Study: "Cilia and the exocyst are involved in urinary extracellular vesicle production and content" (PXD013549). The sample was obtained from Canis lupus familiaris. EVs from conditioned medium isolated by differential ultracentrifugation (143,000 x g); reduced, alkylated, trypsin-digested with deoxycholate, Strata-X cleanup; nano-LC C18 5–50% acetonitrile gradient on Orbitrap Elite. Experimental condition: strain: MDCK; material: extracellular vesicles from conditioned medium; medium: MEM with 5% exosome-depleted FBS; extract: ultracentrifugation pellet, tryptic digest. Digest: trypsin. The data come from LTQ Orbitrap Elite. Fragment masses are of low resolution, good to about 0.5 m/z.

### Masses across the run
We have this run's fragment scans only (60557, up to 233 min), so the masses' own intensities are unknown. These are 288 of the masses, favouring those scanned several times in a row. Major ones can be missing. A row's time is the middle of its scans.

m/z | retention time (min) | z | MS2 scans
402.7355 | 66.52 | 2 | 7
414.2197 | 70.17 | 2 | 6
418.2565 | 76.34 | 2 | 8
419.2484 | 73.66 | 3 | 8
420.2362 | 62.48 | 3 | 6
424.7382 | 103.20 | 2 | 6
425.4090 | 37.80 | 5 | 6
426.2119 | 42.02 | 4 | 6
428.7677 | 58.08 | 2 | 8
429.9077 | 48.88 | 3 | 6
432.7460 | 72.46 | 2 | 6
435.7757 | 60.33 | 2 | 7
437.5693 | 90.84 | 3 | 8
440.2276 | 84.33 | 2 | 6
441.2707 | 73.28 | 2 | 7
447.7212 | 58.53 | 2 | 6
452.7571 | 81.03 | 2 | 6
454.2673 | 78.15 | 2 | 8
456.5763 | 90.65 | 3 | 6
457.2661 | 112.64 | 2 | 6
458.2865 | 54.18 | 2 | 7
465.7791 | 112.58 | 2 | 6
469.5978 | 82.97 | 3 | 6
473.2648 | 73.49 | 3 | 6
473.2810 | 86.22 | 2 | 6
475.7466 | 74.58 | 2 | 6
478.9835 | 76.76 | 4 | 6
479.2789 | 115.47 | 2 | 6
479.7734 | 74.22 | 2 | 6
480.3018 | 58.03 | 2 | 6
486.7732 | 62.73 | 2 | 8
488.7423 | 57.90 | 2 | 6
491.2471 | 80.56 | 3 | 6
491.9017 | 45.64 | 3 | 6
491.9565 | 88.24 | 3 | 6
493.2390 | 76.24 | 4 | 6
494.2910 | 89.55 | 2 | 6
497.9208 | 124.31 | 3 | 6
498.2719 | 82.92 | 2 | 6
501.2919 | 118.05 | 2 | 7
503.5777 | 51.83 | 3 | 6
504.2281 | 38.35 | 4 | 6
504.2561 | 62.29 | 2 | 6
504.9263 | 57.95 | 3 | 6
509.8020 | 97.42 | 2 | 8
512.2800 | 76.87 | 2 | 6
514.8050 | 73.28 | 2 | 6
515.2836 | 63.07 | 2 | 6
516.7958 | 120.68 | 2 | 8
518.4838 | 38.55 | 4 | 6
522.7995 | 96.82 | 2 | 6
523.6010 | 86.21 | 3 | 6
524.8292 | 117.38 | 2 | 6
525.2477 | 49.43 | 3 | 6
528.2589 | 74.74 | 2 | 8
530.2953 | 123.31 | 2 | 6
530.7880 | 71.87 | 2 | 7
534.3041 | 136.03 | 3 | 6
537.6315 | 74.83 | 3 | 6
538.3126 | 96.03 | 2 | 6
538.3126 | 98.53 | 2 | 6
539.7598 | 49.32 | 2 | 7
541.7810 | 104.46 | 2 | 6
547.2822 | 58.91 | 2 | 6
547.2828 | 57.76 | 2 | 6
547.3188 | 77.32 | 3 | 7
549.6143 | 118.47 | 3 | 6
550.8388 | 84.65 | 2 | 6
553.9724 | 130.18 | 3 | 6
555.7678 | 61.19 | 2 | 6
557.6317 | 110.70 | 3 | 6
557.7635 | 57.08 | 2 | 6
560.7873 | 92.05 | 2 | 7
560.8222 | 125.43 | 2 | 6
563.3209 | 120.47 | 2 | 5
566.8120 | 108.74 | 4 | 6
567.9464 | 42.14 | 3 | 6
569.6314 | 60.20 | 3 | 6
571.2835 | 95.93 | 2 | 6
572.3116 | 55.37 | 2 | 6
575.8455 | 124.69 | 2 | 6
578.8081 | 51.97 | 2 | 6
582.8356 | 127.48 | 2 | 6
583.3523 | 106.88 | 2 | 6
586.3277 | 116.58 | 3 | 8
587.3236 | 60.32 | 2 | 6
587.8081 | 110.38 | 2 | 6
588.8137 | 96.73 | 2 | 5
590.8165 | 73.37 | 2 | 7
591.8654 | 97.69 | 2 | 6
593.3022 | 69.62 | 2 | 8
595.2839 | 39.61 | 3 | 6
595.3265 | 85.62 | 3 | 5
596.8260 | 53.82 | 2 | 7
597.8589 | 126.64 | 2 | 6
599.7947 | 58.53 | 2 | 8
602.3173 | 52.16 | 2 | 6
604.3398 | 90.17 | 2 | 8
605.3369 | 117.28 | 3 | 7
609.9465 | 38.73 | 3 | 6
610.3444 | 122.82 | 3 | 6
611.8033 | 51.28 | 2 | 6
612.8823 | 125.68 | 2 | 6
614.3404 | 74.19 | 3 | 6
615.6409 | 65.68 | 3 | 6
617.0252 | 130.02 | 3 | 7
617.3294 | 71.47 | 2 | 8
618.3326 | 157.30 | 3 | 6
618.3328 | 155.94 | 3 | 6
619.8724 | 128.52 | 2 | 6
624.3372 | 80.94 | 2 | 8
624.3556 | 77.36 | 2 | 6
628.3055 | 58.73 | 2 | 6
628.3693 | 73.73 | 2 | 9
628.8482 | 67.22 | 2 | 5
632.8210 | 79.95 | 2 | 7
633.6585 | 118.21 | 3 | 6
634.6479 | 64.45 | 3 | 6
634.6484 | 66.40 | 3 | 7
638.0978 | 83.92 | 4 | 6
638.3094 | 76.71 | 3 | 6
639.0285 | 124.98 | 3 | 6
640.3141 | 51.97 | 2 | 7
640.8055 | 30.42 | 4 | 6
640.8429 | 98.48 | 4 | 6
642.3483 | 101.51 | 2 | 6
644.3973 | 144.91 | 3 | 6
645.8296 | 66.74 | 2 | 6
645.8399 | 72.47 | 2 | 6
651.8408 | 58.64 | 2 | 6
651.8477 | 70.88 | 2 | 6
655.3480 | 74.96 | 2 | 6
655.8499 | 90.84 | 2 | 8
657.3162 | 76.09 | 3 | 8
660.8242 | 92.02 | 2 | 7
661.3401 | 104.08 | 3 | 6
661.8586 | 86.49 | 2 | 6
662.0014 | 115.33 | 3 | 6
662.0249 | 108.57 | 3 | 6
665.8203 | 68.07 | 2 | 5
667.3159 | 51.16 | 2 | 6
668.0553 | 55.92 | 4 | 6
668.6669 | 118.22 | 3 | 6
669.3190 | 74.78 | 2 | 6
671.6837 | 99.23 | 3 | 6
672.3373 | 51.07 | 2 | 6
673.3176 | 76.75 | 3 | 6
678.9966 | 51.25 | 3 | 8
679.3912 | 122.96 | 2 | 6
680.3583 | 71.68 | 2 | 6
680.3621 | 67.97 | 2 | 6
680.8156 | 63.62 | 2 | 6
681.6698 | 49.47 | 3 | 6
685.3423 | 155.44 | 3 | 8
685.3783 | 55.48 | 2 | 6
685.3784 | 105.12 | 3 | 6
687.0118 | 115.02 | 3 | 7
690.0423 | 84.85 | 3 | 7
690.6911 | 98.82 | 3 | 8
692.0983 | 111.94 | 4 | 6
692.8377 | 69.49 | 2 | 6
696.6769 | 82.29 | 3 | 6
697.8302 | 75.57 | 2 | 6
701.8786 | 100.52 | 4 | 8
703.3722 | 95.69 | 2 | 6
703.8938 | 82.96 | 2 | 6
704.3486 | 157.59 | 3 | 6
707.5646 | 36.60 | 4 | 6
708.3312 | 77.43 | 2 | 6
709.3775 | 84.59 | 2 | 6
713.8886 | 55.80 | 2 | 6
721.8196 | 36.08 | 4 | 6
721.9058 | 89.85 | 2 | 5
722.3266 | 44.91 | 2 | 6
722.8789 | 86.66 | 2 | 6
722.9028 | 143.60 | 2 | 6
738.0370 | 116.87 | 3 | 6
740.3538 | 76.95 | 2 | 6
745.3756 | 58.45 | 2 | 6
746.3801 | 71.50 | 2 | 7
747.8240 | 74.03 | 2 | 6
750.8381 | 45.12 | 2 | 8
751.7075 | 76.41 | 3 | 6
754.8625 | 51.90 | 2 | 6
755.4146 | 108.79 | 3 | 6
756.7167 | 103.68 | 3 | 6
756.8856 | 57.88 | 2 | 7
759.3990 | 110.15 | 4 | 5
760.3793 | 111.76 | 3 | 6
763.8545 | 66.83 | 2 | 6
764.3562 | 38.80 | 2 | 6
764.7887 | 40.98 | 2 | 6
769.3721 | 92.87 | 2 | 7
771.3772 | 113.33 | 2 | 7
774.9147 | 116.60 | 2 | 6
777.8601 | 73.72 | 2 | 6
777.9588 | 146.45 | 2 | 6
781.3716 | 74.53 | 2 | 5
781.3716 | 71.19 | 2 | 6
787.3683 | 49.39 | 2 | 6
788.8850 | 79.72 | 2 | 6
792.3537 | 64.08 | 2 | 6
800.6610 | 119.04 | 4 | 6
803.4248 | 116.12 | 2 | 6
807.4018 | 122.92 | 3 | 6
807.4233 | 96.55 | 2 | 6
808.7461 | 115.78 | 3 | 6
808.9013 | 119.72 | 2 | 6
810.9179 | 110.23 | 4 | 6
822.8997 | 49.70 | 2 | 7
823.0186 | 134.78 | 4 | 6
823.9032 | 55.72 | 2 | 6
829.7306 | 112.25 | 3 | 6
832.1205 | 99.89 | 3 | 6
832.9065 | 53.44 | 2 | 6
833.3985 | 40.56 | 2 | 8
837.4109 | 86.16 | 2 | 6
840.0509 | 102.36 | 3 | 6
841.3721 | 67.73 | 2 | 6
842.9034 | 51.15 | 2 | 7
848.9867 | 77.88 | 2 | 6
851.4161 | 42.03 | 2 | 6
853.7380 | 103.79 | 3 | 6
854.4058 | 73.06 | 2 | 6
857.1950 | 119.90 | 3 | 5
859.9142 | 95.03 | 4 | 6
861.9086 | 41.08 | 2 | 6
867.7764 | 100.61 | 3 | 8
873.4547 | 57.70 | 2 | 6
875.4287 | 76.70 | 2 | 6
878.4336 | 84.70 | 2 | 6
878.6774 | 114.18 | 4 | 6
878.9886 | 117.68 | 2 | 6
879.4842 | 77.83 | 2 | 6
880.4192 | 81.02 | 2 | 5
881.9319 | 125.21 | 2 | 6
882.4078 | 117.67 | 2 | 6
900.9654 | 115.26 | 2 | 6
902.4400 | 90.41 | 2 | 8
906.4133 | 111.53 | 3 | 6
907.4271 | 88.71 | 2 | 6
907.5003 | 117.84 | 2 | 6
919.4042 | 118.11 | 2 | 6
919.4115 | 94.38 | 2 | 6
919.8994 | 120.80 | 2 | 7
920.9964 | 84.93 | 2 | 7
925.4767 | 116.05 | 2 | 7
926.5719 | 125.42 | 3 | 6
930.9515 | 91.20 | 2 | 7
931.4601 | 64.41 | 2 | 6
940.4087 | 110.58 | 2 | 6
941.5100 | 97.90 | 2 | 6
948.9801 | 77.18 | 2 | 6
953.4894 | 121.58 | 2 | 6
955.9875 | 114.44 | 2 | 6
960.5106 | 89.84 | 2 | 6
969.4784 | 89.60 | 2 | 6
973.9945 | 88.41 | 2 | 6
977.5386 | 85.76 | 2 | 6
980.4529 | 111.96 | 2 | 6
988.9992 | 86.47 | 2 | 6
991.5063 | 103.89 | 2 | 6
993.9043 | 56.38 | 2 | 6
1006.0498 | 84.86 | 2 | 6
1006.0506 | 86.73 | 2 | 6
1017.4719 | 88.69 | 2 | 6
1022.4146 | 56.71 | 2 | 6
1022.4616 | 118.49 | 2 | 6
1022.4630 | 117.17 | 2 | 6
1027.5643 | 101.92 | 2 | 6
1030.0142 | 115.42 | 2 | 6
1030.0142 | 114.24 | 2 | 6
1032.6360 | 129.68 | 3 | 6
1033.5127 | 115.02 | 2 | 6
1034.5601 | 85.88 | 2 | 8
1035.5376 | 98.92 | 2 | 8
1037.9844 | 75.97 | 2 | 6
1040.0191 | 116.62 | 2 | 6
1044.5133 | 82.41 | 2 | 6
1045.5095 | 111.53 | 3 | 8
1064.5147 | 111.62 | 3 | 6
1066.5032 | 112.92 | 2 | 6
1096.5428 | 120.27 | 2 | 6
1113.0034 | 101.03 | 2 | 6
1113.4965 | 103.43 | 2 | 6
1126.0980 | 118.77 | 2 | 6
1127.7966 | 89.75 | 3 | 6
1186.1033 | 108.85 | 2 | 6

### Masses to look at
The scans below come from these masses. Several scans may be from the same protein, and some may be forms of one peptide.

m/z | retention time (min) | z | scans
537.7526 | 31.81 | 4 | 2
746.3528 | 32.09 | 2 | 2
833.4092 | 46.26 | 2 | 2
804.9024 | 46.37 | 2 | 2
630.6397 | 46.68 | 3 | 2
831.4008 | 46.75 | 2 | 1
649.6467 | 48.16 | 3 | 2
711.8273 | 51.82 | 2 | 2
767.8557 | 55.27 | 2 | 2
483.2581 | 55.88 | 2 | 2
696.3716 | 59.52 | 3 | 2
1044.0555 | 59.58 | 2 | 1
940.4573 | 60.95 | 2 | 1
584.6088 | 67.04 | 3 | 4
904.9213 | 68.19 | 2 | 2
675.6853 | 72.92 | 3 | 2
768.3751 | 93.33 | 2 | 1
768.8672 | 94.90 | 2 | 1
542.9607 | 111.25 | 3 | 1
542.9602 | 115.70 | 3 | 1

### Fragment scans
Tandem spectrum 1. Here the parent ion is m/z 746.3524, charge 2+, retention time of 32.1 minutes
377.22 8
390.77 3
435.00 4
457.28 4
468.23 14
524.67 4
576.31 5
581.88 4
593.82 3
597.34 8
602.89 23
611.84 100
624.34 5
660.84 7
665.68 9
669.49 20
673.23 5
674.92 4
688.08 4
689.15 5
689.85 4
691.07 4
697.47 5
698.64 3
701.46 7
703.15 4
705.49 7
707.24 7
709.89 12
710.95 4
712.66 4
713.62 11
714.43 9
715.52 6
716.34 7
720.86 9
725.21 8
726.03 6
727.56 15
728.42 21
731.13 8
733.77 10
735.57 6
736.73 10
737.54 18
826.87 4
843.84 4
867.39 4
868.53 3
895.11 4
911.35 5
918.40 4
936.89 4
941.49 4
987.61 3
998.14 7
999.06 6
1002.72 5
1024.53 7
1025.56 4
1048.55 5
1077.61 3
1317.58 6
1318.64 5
Plausible peptides:
* PGDAGPEDREVGHR: confident, 99%
From: Tankyrase 1 binding protein 1 (TNKS1BP1, A0A8P0NAH8)
What each peak is: 611.84 y11²⁺; 602.89 y11-H2O²⁺; 669.49 y12²⁺; 737.54 precursor-H2O²⁺; 468.23 y4; 597.34 y5; 1024.53 b10; 1317.58 b13; 1318.64 b13 M+1; 624.34 b7; 1025.56 b10 M+1; 1077.61 y9-NH3

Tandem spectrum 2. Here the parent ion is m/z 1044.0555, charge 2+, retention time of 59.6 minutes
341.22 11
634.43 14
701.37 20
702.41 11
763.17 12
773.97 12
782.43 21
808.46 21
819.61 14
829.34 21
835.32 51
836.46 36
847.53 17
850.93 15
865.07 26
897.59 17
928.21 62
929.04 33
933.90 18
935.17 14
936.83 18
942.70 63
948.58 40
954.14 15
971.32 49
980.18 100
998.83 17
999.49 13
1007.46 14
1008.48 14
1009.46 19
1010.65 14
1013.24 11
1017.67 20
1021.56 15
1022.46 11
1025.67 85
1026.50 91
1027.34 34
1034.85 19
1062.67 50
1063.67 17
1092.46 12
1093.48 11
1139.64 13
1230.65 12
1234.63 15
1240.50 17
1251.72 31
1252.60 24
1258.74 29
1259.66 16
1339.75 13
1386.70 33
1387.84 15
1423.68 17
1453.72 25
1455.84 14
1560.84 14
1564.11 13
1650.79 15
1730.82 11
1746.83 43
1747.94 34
Plausible peptides:
* RHLQVNVTNPVQC[+57.0215]SLHGK: confident, 99%
From: Unconventional myosin-Id (MYO1D, F1PRN2)
What each peak is: 1025.67 y9; 942.70 b16²⁺; 928.21 y8; 1062.67 b9; 971.32 b17²⁺; 1746.83 b15; 948.58 b8; 1747.94 b15 M+1; 1386.70 b12; 929.04 y8 M+1; 1258.74 b11; 1453.72 y13; 829.34 y7; 701.37 y6; 1063.67 b9 M+1; 847.53 b7; 1240.50 y11; 897.59 y16²⁺; 1259.66 b11 M+1; 1387.84 b12 M+1; 819.61 a7; 634.43 b5; 1008.48 y9-NH3; 1007.46 y9-H2O; 1339.75 y12; 1139.64 y10; 773.97 b13²⁺; 341.22 y3; 702.41 y6 M+1

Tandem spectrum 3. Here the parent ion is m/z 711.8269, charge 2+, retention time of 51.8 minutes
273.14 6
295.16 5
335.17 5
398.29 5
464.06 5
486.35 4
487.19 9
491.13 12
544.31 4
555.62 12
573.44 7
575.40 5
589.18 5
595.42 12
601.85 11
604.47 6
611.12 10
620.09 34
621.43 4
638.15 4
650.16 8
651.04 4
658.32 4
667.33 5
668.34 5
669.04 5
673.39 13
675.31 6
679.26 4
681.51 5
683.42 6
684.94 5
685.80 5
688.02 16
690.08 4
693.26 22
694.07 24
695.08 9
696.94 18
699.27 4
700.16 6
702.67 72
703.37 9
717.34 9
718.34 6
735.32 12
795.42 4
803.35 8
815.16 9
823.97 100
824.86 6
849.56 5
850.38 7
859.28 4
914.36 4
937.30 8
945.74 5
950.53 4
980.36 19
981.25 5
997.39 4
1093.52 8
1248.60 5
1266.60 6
Plausible peptides:
* SPQIFDDERC[+57.0215]R: confident, 99%
From: Unconventional myosin-Id (MYO1D, F1PRN2)
What each peak is: 702.67 precursor-H2O²⁺; 620.09 y4; 980.36 y7-NH3; 735.32 y5; 555.62 y8²⁺; 491.13 y3; 717.34 y5-H2O; 1093.52 y8-NH3; 803.35 b7; 573.44 b5; 850.38 y6; 335.17 y2; 295.16 b3-H2O; 1248.60 b10; 981.25 y7-NH3 M+1; 398.29 a4; 914.36 b8-H2O; 997.39 y7

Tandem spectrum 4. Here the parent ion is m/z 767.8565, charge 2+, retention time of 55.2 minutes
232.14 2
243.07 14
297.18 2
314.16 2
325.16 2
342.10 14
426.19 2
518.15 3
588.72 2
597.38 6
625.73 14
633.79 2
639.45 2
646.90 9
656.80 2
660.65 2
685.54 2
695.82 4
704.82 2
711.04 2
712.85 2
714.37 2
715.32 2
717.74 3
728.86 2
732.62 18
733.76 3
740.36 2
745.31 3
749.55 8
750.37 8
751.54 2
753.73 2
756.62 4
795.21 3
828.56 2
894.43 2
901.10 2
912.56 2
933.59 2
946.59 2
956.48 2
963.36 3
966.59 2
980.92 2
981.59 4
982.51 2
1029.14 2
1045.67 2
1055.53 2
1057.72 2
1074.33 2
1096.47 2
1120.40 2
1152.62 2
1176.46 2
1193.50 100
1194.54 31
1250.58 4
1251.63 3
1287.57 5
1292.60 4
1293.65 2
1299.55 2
Plausible peptides:
* [+57.0215]-GQVPDSC[+57.0215]C[+57.0215]INVTK: fairly confident, 85%
* other: doubtful, 15%
From: CD63 antigen (CD63, A0A8C0RX07)
What each peak is: 1193.50 y10; 1194.54 y10 M+1; 342.10 b3; 243.07 b2; 646.90 y11²⁺; 597.38 y10²⁺; 1287.57 b11; 1292.60 y11; 963.36 y8-H2O; 711.04 y12²⁺; 1074.33 b9; 314.16 a3; 894.43 y7; 325.16 b3-NH3; 1293.65 y11 M+1

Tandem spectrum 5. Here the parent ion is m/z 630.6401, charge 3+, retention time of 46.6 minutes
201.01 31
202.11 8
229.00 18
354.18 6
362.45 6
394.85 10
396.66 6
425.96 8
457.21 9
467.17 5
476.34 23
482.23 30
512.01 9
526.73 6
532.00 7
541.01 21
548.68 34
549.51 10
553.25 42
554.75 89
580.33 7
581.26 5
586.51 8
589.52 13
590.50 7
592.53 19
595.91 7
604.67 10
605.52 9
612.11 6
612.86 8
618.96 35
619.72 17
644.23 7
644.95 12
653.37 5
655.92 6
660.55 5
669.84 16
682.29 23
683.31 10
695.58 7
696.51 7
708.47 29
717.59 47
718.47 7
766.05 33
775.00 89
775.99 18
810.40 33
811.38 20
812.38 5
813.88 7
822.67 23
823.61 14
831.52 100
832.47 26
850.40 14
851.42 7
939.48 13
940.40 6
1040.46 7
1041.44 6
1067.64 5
Plausible peptides:
* DIIDKQHTEQEASYGR: confident, 99%
From: Unconventional myosin-Id (MYO1D, F1PRN2)
What each peak is: 831.52 y14²⁺; 775.00 y13²⁺; 554.75 y14³⁺; 717.59 y12²⁺; 553.25 y5; 810.40 y7; 201.01 a2; 482.23 y4; 708.47 y12-H2O²⁺; 682.29 y6; 476.34 b8²⁺; 541.01 b9²⁺; 811.38 y7 M+1; 592.53 y15³⁺; 850.40 b7; 939.48 y8; 589.52 y10²⁺; 683.31 y6 M+1; 604.67 b10²⁺; 457.21 b4; 425.96 b7²⁺; 580.33 y10-H2O²⁺; 851.42 b7 M+1; 595.91 b10-H2O²⁺; 644.23 y11-H2O²⁺; 1040.46 y9; 940.40 y8 M+1; 653.37 y11²⁺

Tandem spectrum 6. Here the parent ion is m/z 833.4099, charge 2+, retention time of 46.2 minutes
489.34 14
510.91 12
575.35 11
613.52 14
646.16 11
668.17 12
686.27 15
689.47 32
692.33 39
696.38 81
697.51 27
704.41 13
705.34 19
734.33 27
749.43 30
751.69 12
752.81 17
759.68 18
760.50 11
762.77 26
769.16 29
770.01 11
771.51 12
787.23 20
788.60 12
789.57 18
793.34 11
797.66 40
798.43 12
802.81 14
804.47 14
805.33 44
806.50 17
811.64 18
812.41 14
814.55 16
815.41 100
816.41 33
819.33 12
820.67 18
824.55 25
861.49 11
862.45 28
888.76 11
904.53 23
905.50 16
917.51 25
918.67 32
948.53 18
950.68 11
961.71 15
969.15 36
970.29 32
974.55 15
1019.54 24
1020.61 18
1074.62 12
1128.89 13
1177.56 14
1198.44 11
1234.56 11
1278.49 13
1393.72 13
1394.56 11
Plausible peptides: unknown

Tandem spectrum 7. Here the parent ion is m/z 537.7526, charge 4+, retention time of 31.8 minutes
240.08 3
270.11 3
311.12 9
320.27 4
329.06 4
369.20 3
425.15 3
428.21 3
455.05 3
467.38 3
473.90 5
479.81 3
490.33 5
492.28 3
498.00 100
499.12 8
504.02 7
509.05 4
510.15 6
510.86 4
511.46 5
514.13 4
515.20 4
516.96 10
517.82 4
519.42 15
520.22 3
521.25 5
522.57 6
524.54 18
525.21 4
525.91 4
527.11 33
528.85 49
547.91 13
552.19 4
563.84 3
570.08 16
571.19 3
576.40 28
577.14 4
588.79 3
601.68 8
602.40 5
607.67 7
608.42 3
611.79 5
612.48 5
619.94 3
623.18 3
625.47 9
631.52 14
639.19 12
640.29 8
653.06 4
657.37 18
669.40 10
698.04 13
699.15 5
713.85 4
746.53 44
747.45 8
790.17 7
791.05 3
Plausible peptides:
* QQAGGQSPGDAGPEDREVGHR: confident, 99%
From: Tankyrase 1 binding protein 1 (TNKS1BP1, A0A8P0NAH8)
What each peak is: 498.00 y14³⁺; 746.53 y14²⁺; 527.11 y15³⁺; 576.40 y10²⁺ or b13²⁺; 657.37 b7; 570.08 b6 or y16³⁺; 631.52 y19³⁺; 547.91 y9²⁺; 698.04 y13²⁺; 639.19 b7-H2O; 669.40 y12²⁺; 311.12 b3-NH3; 369.20 y3

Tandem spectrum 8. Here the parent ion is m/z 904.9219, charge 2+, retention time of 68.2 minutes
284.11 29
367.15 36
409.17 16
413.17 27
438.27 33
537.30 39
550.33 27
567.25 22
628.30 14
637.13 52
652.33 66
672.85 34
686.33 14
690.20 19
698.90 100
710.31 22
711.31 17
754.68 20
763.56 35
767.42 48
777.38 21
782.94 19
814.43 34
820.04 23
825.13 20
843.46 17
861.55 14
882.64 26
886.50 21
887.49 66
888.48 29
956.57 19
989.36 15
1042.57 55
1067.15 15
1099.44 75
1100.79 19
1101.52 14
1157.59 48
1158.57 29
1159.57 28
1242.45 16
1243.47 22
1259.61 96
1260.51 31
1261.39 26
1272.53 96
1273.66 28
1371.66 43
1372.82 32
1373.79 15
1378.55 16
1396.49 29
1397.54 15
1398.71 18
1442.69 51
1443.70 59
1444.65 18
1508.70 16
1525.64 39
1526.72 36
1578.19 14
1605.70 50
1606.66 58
Plausible peptides:
* [+57.0215]-LIEHC[+57.0215]GFQDDVAYGK: fairly confident, 90%
From: Unconventional myosin-Id (MYO1D, F1PRN2)
What each peak is: 698.90 y12²⁺; 1272.53 b10; 1259.61 y11; 1099.44 y10; 652.33 y6; 1606.66 b13 M+1; 1042.57 y9; 1442.69 b12; 1605.70 b13; 767.42 y7 or b6; 1157.59 b9; 1371.66 b11; 537.30 y5; 1525.64 y13; 367.15 y3; 1526.72 y13 M+1; 763.56 y13²⁺; 438.27 y4; 1372.82 b11 M+1; 1260.51 y11 M+1; 1396.49 y12; 284.11 b2; 1158.57 b9 M+1; 1273.66 b10 M+1; 550.33 b4; 413.17 b3; 820.04 y14²⁺; 710.31 b5; 886.50 a7; 1508.70 y13-NH3; 1378.55 y12-H2O; 1397.54 y12 M+1; 686.33 b11²⁺

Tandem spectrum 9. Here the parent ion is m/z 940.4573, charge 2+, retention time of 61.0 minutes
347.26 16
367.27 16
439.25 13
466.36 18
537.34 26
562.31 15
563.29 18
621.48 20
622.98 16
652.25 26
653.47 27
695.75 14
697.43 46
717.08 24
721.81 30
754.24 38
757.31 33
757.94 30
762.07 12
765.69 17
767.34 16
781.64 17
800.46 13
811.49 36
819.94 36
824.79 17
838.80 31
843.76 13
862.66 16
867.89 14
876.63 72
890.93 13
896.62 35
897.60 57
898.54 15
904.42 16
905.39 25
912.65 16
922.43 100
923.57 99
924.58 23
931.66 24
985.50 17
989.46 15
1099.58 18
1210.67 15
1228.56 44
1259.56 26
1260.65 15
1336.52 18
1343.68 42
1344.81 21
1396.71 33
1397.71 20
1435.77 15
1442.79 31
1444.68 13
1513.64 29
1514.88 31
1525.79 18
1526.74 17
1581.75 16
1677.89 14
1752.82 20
Against scan 8, this peptide measures about 71.07 Da heavier. Recurring here: that scan's y3, y5, y6, y10, y11, y12, y13 and y14²⁺. Shifted by that mass: scan 8's b4 to 621.48 (b5 here), b5 to 781.64 (b6 here), b9 to 1228.56 (b10 here), b10 to 1343.68 (b11 here), b11 to 1442.79 (b12 here).
Plausible peptides:
* KLIEHC[+57.0215]GFQDDVAYGK: confident, 99%
From: Unconventional myosin-Id (MYO1D, F1PRN2)
What each peak is: 876.63 y15²⁺; 1228.56 b10; 1343.68 b11; 819.94 y14²⁺; 1396.71 y12; 757.31 b13²⁺; 1442.79 b12; 838.80 b14²⁺ or b7; 721.81 b12²⁺; 1513.64 b13; 537.34 y5; 652.25 y6; 1259.56 y11; 931.66 precursor-H2O²⁺; 1344.81 b11 M+1; 1397.71 y12 M+1; 621.48 b5; 466.36 b4-H2O; 1525.79 y13; 1099.58 y10; 985.50 b8; 781.64 b6; 1526.74 y13 M+1; 367.27 y3; 767.34 y7; 1210.67 b10-H2O; 1260.65 y11 M+1

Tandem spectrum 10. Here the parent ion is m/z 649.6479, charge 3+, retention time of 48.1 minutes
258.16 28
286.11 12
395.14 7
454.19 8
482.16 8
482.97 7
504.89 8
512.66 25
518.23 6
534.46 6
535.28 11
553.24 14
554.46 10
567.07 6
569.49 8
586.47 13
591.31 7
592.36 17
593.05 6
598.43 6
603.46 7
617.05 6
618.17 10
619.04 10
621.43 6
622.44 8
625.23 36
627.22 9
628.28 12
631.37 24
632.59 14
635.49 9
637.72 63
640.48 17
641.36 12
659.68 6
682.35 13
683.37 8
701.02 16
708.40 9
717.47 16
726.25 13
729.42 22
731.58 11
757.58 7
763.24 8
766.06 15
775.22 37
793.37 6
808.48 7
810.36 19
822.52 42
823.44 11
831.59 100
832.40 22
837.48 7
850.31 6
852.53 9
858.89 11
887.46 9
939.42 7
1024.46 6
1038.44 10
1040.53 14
Plausible peptides:
* [+57.0215]-DIIDKQHTEQEASYGR: tentative, 50%
* D[+57.0215]IIDKQHTEQEASYGR: doubtful, 35%
* other: doubtful, 15%
The site of the modification is ambiguous.
From: Unconventional myosin-Id (MYO1D, F1PRN2)
What each peak is for the first candidate: 831.59 y14²⁺; 822.52 y14-H2O²⁺; 775.22 y13²⁺; 258.16 a2; 810.36 y7; 717.47 y12²⁺; 1040.53 y9; 553.24 y5; 682.35 y6; 286.11 b2; 535.28 y5-H2O; 858.89 b14²⁺; 569.49 b9²⁺; 482.16 y4; 504.89 b8²⁺; 454.19 b7²⁺; 939.42 y8; 395.14 y3; 793.37 y7-NH3

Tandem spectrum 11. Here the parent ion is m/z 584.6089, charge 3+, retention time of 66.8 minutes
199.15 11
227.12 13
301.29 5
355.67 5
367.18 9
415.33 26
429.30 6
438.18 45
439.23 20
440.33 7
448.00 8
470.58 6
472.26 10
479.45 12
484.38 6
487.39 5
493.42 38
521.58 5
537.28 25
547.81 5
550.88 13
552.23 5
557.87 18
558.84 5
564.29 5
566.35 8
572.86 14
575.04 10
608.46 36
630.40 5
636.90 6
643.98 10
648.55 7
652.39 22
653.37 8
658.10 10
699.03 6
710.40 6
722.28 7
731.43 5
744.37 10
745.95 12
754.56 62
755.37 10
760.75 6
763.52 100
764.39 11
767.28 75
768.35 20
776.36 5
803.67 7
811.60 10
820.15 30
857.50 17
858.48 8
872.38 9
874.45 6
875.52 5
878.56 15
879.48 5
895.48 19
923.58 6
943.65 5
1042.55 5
Compared with scan 8, this peptide measures about 57.02 Da lighter. Recurring here: that scan's y3, y4, y5, y6, y9, y12²⁺, y13²⁺ and y14²⁺. Moved by the same mass, divided by the ion's charge: that scan's b2 to 227.12, b11²⁺ to 658.10.
Plausible peptides:
* LIEHC[+57.0215]GFQDDVAYGK: confident, 99%
From: Unconventional myosin-Id (MYO1D, F1PRN2)
What each peak is: 763.52 y13²⁺; 767.28 y7; 754.56 y13-H2O²⁺; 438.18 y4; 493.42 b8²⁺ or b4; 608.46 b10²⁺; 820.15 y14²⁺; 537.28 y5; 652.39 y6; 768.35 y7 M+1; 895.48 y8; 857.50 b7; 227.12 b2; 199.15 a2; 658.10 b11²⁺; 367.18 y3; 858.48 b7 M+1; 429.30 b7²⁺; 699.03 y12²⁺; 710.40 b6; 355.67 b6²⁺; 1042.55 y9; 630.40 y11²⁺

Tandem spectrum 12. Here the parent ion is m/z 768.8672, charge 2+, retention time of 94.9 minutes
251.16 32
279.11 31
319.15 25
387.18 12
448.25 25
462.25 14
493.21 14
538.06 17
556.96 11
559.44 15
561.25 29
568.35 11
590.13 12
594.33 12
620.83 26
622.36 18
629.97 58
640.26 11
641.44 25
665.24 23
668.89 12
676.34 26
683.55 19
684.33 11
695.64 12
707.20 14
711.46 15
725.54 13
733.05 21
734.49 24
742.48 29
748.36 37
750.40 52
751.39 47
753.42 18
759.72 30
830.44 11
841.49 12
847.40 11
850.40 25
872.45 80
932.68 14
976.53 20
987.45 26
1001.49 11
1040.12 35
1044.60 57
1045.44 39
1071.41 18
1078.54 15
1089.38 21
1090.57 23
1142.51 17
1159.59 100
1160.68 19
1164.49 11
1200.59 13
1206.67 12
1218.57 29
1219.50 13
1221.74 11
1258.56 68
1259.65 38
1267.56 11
Plausible peptides:
* FMVDGDTPLIEN[+0.9840]GK: fairly confident, 95%
From: Unconventional myosin-Id (MYO1D, F1PRN2)
What each peak is: 1159.59 y11; 872.45 y8; 1258.56 y12; 629.97 y12²⁺; 1044.60 y10; 1045.44 y10 M+1; 1259.65 y12 M+1; 748.36 b7-H2O; 251.16 a2; 279.11 b2; 759.72 precursor-H2O²⁺; 561.25 y5; 1218.57 b11; 987.45 y9; 319.15 y3; 448.25 y4; 665.24 b6; 1089.38 b10; 976.53 b9; 1160.68 y11 M+1; 753.42 y7-H2O; 1142.51 y11-NH3; 493.21 b4; 1219.50 b11 M+1; 1200.59 b11-H2O

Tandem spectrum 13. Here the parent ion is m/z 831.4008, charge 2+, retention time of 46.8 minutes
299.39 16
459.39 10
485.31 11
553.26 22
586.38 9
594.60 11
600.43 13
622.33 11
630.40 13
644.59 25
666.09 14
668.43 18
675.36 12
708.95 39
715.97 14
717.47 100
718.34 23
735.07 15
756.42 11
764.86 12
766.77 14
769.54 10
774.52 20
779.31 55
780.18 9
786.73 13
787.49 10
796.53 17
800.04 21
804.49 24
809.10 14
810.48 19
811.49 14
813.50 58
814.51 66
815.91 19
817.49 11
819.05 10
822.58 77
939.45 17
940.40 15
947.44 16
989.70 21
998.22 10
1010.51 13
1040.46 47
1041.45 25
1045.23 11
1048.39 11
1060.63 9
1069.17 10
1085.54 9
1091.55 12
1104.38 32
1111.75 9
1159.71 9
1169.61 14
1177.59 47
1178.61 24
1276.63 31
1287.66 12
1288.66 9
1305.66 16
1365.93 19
Compared with scan 5, this peptide measures about 228.11 Da lighter. Recurring here: that scan's y5, y7, y8, y9 and y12²⁺. Shifted by that mass: that scan's b7 to 622.33 (b5 here).
Plausible peptides:
* IDKQHTEQEASYGR: confident, 99%
From: Unconventional myosin-Id (MYO1D, F1PRN2)
What each peak is: 717.47 y12²⁺; 822.58 precursor-H2O²⁺; 1040.46 y9; 1177.59 y10; 1041.45 y9 M+1; 1178.61 y10 M+1; 553.26 y5; 810.48 y7; 939.45 y8; 1305.66 y11; 715.97 b12²⁺; 1091.55 b9-H2O; 622.33 b5; 485.31 b4

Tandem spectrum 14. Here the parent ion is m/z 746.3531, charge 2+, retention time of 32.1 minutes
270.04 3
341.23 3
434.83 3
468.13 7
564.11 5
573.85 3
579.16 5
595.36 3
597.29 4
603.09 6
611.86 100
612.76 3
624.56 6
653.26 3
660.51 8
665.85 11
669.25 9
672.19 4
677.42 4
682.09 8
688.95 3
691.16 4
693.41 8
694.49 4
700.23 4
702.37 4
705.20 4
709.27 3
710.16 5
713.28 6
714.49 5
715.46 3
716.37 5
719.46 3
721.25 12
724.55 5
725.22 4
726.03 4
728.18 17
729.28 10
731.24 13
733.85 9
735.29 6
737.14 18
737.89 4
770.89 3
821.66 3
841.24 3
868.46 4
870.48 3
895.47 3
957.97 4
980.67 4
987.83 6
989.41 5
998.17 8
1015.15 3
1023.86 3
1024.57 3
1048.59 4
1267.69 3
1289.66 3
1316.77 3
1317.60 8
The same precursor as scan 1 and at about the same time. The peaks in common include scan 1's b10, b13, y4, y5, y11²⁺ and y12²⁺.
Plausible peptides:
* PGDAGPEDREVGHR: confident, 99%
From: Tankyrase 1 binding protein 1 (TNKS1BP1, A0A8P0NAH8)
What each peak is: 611.86 y11²⁺; 737.14 precursor-H2O²⁺; 721.25 b8-H2O; 669.25 y12²⁺; 1317.60 b13; 468.13 y4; 597.29 y5; 868.46 y7; 1024.57 b10; 270.04 b3; 341.23 b4; 895.47 b9

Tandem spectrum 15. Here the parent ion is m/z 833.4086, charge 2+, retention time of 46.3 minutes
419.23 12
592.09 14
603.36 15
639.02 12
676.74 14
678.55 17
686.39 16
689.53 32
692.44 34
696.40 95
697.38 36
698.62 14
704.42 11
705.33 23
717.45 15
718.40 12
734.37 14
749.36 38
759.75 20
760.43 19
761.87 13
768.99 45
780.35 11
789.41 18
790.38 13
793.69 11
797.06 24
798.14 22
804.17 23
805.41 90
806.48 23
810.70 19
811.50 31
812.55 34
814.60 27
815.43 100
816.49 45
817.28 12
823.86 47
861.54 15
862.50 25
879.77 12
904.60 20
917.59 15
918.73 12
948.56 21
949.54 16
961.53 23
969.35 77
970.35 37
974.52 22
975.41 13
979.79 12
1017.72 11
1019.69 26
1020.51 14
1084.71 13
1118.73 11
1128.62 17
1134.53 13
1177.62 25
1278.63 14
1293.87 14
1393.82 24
Plausible peptides: unknown

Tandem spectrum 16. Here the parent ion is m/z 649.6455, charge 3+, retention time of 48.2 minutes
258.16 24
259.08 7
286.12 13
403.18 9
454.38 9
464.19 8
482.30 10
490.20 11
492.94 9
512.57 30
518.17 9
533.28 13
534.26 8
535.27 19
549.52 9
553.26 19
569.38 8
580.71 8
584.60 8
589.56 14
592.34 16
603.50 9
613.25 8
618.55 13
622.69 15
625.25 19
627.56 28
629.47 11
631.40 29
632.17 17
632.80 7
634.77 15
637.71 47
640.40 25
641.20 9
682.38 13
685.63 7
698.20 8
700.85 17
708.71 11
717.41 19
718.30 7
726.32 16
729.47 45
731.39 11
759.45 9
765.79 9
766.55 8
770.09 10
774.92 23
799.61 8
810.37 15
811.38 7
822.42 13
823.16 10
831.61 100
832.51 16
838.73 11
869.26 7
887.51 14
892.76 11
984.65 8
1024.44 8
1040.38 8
Relative to scan 5, this peptide measures about 57.02 Da heavier. Recurring here: scan 5's y5, y6, y7, y9, y10²⁺, y12²⁺, y13²⁺ and y14²⁺. Shifted by that mass, divided by the ion's charge: that scan's b7²⁺ to 454.38, b9²⁺ to 569.38.
Plausible peptides:
* [+57.0215]-DIIDKQHTEQEASYGR: leaning, 65%
* D[+57.0215]IIDKQHTEQEASYGR: doubtful, 20%
* other: doubtful, 15%
The site of the modification is ambiguous.
From: Unconventional myosin-Id (MYO1D, F1PRN2)
What each peak is for the first candidate: 831.61 y14²⁺; 258.16 a2; 774.92 y13²⁺; 717.41 y12²⁺; 535.27 y5-H2O; 553.26 y5; 810.37 y7; 589.56 y10²⁺; 682.38 y6; 286.12 b2; 482.30 y4; 454.38 b7²⁺; 569.38 b9²⁺; 1040.38 y9; 464.19 y4-H2O; 698.20 b11²⁺; 811.38 y7 M+1

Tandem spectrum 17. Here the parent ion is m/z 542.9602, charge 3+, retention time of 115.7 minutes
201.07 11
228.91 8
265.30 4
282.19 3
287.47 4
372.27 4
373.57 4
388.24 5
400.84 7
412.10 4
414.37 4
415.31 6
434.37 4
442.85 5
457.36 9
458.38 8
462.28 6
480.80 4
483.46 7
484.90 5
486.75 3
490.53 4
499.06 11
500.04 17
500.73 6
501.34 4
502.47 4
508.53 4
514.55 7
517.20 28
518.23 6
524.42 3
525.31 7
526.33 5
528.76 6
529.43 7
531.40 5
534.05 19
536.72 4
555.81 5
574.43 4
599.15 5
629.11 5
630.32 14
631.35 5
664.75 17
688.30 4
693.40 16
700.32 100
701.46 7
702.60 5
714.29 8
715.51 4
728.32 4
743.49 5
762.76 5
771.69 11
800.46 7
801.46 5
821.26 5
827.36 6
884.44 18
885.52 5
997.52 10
Plausible peptides:
* [+57.0215]-HQVEYLGLLENVR: tentative, 60%
* H[+57.0215]QVEYLGLLENVR: doubtful, 10%
* other: doubtful, 30%
The site of the modification is ambiguous.
From: Unconventional myosin-Id (MYO1D, F1PRN2), if the peptide is right
What each peak is for the first candidate: 517.20 y4; 884.44 b7; 630.32 y5; 499.06 b8²⁺; 997.52 b8; 457.36 y8²⁺; 714.29 b5; 800.46 y7; 400.84 y7²⁺; 518.23 y4 M+1; 827.36 b6; 743.49 y6; 555.81 b9²⁺; 388.24 y3; 442.85 b7²⁺; 631.35 y5 M+1; 801.46 y7 M+1; 885.52 b7 M+1; 372.27 y6²⁺

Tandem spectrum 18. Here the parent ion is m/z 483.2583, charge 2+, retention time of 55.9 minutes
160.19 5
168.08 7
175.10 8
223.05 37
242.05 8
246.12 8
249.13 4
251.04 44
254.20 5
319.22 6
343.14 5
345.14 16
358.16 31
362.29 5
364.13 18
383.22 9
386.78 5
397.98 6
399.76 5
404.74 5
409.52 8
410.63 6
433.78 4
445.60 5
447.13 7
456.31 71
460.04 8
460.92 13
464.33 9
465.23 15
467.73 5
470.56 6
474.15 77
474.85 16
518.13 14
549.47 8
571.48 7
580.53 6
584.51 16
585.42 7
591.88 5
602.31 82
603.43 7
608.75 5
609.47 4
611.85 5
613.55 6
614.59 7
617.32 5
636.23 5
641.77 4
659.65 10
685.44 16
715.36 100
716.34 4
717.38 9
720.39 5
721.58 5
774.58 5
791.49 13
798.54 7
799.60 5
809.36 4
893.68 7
Plausible peptides:
* SYIQEVAR: confident, 99%
From: Unconventional myosin-Id (MYO1D, F1PRN2)
What each peak is: 715.36 y6; 602.31 y5; 251.04 b2; 223.05 a2; 358.16 y6²⁺; 364.13 b3; 345.14 y3; 791.49 b7; 246.12 y2; 175.10 y1; 603.43 y5 M+1; 720.39 b6; 716.34 y6 M+1

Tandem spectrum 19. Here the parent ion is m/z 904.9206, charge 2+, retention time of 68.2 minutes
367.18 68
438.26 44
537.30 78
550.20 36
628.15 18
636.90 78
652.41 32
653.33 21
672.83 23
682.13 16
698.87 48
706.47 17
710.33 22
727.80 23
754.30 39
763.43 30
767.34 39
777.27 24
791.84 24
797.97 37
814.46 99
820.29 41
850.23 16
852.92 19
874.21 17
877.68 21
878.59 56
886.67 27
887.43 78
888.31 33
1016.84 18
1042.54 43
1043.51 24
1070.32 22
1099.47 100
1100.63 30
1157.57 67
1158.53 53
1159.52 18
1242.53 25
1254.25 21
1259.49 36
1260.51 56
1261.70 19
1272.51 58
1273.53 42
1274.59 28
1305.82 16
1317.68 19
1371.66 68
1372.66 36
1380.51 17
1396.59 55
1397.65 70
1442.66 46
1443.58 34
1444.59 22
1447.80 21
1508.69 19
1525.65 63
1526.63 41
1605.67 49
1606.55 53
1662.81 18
The same precursor as scan 8 and at about the same time. Recurring here: scan 8's y6, y9, y10, y11, y12, y12²⁺, y13 and y13²⁺.
Plausible peptides:
* [+57.0215]-LIEHC[+57.0215]GFQDDVAYGK: fairly confident, 90%
From: Unconventional myosin-Id (MYO1D, F1PRN2)
What each peak is: 1099.47 y10; 636.90 b10²⁺; 537.30 y5; 367.18 y3; 1371.66 b11; 1157.57 b9; 1525.65 y13; 1272.51 b10; 1396.59 y12; 1158.53 b9 M+1; 1606.55 b13 M+1; 1605.67 b13; 698.87 y12²⁺; 1442.66 b12; 438.26 y4; 1042.54 y9; 1273.53 b10 M+1; 1526.63 y13 M+1; 767.34 y7 or b6; 1259.49 y11; 550.20 b4; 1372.66 b11 M+1; 1443.58 b12 M+1; 652.41 y6; 763.43 y13²⁺; 1100.63 y10 M+1; 1242.53 y11-NH3; 1043.51 y9 M+1; 710.33 b5; 1508.69 y13-NH3; 1662.81 b14

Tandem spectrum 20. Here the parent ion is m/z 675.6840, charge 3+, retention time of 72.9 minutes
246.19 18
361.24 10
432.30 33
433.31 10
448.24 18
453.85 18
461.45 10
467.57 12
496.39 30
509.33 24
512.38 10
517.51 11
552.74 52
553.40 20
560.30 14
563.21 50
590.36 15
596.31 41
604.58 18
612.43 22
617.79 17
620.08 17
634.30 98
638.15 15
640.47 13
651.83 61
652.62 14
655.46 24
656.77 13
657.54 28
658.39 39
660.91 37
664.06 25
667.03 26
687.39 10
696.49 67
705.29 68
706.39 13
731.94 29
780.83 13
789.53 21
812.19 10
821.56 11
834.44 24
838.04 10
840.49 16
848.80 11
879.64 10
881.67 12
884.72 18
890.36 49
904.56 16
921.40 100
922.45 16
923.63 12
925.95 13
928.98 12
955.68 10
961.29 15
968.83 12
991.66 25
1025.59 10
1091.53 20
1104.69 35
Plausible peptides:
* APAIRPGGTLGLSEAADSDAR: confident, 99%
From: Tankyrase 1 binding protein 1 (TNKS1BP1, A0A8P0NAH8)
What each peak is: 921.40 y9; 634.30 y6; 705.29 y7; 696.49 b15²⁺; 552.74 b12²⁺; 563.21 y5; 890.36 b19²⁺; 596.31 b13²⁺ or y18³⁺; 660.91 b14²⁺; 1104.69 b12; 496.39 b11²⁺; 731.94 b16²⁺; 991.66 b11; 509.33 b5; 834.44 y8; 789.53 b17²⁺; 1091.53 y11; 448.24 y4; 246.19 y2; 922.45 y9 M+1; 925.95 b20²⁺; 706.39 y7 M+1; 928.98 y19²⁺; 821.56 b9; 361.24 y3; 461.45 y9²⁺; 687.39 b15-H2O²⁺ or y7-H2O

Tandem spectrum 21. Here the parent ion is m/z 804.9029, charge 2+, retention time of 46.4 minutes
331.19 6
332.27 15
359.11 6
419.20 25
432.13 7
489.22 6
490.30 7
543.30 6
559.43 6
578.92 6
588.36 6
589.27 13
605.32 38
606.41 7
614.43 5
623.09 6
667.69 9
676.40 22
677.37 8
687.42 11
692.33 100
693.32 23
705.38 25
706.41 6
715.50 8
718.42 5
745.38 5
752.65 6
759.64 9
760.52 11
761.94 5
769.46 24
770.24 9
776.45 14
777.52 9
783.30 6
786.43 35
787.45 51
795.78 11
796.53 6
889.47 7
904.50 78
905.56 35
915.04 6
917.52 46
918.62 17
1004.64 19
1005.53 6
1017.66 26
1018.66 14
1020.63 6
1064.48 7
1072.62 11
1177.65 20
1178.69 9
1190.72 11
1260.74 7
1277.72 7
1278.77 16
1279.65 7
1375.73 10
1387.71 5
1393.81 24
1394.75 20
Plausible peptides:
* SKDTC[+57.0215]IVISGESGAGK: confident, 99%
From: Unconventional myosin-Id (MYO1D, F1PRN2)
What each peak is: 692.33 y8; 904.50 y10; 787.45 b7-NH3; 917.52 b8; 605.32 y7; 786.43 b7-H2O; 905.56 y10 M+1; 1017.66 y11; 705.38 b6; 419.20 y5; 1393.81 y14; 693.32 y8 M+1; 1394.75 y14 M+1; 1177.65 y12; 1004.64 b9; 918.62 b8 M+1; 1278.77 y13; 332.27 y4; 776.45 a7; 1018.66 y11 M+1; 589.27 y12²⁺; 687.42 b6-H2O; 795.78 precursor-H2O²⁺; 1190.72 b11; 1375.73 y14-H2O; 1178.69 y12 M+1; 1279.65 y13 M+1; 606.41 y7 M+1; 432.13 b4; 1277.72 b12; 889.47 a8; 588.36 y7-NH3; 331.19 b3; 706.41 b6 M+1; 1005.53 b9 M+1; 1387.71 b14-H2O

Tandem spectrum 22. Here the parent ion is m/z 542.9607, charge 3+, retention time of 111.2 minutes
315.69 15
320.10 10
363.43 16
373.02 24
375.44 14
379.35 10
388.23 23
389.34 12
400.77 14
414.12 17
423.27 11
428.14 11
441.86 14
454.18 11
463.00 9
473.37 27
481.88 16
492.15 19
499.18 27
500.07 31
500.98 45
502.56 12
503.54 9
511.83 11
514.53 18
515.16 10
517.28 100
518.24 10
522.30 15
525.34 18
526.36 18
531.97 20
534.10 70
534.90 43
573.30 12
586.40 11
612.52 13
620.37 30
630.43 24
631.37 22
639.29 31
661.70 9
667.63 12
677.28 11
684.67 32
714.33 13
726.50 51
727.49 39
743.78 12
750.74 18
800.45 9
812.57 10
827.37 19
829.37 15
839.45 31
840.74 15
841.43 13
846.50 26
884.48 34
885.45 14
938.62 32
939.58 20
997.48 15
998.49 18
Plausible peptides:
* [+57.0215]-HQVEYLGLLENVR: leaning, 65%
* H[+57.0215]QVEYLGLLENVR: doubtful, 5%
* other: doubtful, 30%
The site of the modification is ambiguous.
From: Unconventional myosin-Id (MYO1D, F1PRN2), if the peptide is right
What each peak is for the first candidate: 517.28 y4; 884.48 b7; 620.37 b10²⁺; 499.18 b8²⁺ or y4-H2O; 630.43 y5; 388.23 y3; 827.37 b6; 414.12 b6²⁺; 315.69 y5²⁺; 997.48 b8; 885.45 b7 M+1; 400.77 y7²⁺; 714.33 b5; 677.28 b11²⁺; 518.24 y4 M+1; 800.45 y7

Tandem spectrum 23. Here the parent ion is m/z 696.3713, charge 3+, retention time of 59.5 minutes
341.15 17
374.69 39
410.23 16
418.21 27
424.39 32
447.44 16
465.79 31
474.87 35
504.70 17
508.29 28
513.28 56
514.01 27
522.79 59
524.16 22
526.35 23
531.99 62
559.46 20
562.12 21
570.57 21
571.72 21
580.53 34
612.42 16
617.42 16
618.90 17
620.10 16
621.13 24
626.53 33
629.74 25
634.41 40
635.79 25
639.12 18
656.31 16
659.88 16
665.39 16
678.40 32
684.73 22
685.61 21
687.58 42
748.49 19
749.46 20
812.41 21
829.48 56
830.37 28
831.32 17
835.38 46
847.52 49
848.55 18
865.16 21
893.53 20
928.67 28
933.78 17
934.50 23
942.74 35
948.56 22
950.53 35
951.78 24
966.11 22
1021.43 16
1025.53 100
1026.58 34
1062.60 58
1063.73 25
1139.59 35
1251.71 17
The same neutral mass as scan 2, at another charge and at about the same time. Shared peaks include scan 2's b7, b8, b9, b16²⁺, y3, y7, y9 and y10.
Plausible peptides:
* RHLQVNVTNPVQC[+57.0215]SLHGK: confident, 99%
From: Unconventional myosin-Id (MYO1D, F1PRN2)
What each peak is: 1025.53 y9; 531.99 b9²⁺; 522.79 b9-H2O²⁺; 1062.60 b9; 829.48 y7; 513.28 y9²⁺; 847.52 b7; 634.41 b5; 374.69 b6²⁺; 1139.59 y10; 942.74 b16²⁺; 474.87 b8²⁺; 1026.58 y9 M+1; 580.53 b10²⁺; 424.39 b7²⁺; 830.37 y7 M+1; 1063.73 b9 M+1; 629.74 b11²⁺; 621.13 y11²⁺ or b11-H2O²⁺; 948.56 b8; 966.11 y17²⁺; 865.16 b15-H2O²⁺; 812.41 y7-NH3; 570.57 y10²⁺; 748.49 b6; 848.55 b7 M+1; 341.15 y3; 447.44 y12³⁺; 617.42 b5-NH3

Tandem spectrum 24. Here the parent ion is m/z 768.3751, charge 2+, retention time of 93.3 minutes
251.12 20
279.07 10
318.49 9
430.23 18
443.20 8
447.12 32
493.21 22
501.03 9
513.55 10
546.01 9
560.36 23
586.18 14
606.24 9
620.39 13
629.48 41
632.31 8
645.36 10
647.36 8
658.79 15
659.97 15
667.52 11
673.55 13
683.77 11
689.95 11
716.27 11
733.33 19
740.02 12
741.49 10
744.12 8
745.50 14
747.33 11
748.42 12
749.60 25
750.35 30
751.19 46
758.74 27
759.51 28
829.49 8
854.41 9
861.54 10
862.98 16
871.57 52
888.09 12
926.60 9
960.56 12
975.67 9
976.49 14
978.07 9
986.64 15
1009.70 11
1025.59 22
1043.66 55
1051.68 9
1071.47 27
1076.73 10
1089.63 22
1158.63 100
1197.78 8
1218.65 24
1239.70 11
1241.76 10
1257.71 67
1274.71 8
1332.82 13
Against scan 12, the neutral mass is about 0.98 Da lighter. The peaks in common include scan 12's b2, b4, b9, b10, b11 and y12²⁺.
Plausible peptides:
* FMVDGDTPLIENGK: confident, 99%
From: Unconventional myosin-Id (MYO1D, F1PRN2)
What each peak is: 1158.63 y11; 1257.71 y12; 1043.66 y10; 871.57 y8; 629.48 y12²⁺; 447.12 y4; 759.51 precursor-H2O²⁺; 1218.65 b11; 560.36 y5; 1025.59 y10-H2O; 493.21 b4; 1089.63 b10; 251.12 a2; 430.23 y4-NH3; 986.64 y9; 976.49 b9; 1332.82 b12; 673.55 y6; 748.42 b7-H2O; 1239.70 y12-H2O; 279.07 b2; 647.36 b6-H2O

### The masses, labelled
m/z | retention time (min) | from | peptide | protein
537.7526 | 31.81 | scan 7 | QQAGGQSPGDAGPEDREVGHR | TNKS1BP1
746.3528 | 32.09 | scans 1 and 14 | PGDAGPEDREVGHR | TNKS1BP1
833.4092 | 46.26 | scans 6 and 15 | unlabelled | -
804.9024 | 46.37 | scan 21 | SKDTC[+57.0215]IVISGESGAGK | MYO1D
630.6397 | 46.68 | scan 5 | DIIDKQHTEQEASYGR | MYO1D
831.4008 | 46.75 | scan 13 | IDKQHTEQEASYGR | MYO1D
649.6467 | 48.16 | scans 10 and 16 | [+57.0215]-DIIDKQHTEQEASYGR (site uncertain) | MYO1D
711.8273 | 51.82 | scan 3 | SPQIFDDERC[+57.0215]R | MYO1D
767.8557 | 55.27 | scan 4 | [+57.0215]-GQVPDSC[+57.0215]C[+57.0215]INVTK | CD63
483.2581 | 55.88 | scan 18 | SYIQEVAR | MYO1D
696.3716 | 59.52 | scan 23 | RHLQVNVTNPVQC[+57.0215]SLHGK | MYO1D
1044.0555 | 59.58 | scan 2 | RHLQVNVTNPVQC[+57.0215]SLHGK | MYO1D
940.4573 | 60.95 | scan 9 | KLIEHC[+57.0215]GFQDDVAYGK | MYO1D
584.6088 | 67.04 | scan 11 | LIEHC[+57.0215]GFQDDVAYGK | MYO1D
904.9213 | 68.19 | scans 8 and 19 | [+57.0215]-LIEHC[+57.0215]GFQDDVAYGK | MYO1D
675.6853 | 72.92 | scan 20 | APAIRPGGTLGLSEAADSDAR | TNKS1BP1
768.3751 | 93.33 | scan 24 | FMVDGDTPLIENGK | MYO1D
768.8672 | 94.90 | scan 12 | FMVDGDTPLIEN[+0.9840]GK | MYO1D
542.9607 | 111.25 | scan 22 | [+57.0215]-HQVEYLGLLENVR (uncertain) | MYO1D, if the peptide is right
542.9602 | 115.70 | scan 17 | [+57.0215]-HQVEYLGLLENVR (uncertain) | MYO1D, if the peptide is right

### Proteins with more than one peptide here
- Scans 1, 7, 14 and 20: 3 peptides of Tankyrase 1 binding protein 1 (TNKS1BP1, A0A8P0NAH8). These scans cover residues 1081-1101 and 1594-1614 of its 1738 residues.
- Scans 2, 3, 5, 8, 9, 10, 11, 12, 13, 16, 18, 19, 21, 23 and 24: 9 peptides of Unconventional myosin-Id (MYO1D, F1PRN2). These scans cover residues 93-108, 282-295, 325-340, 597-607, 661-676, 738-745 and 958-975 of its 1006 residues. Scans 17 and 22 may belong here too.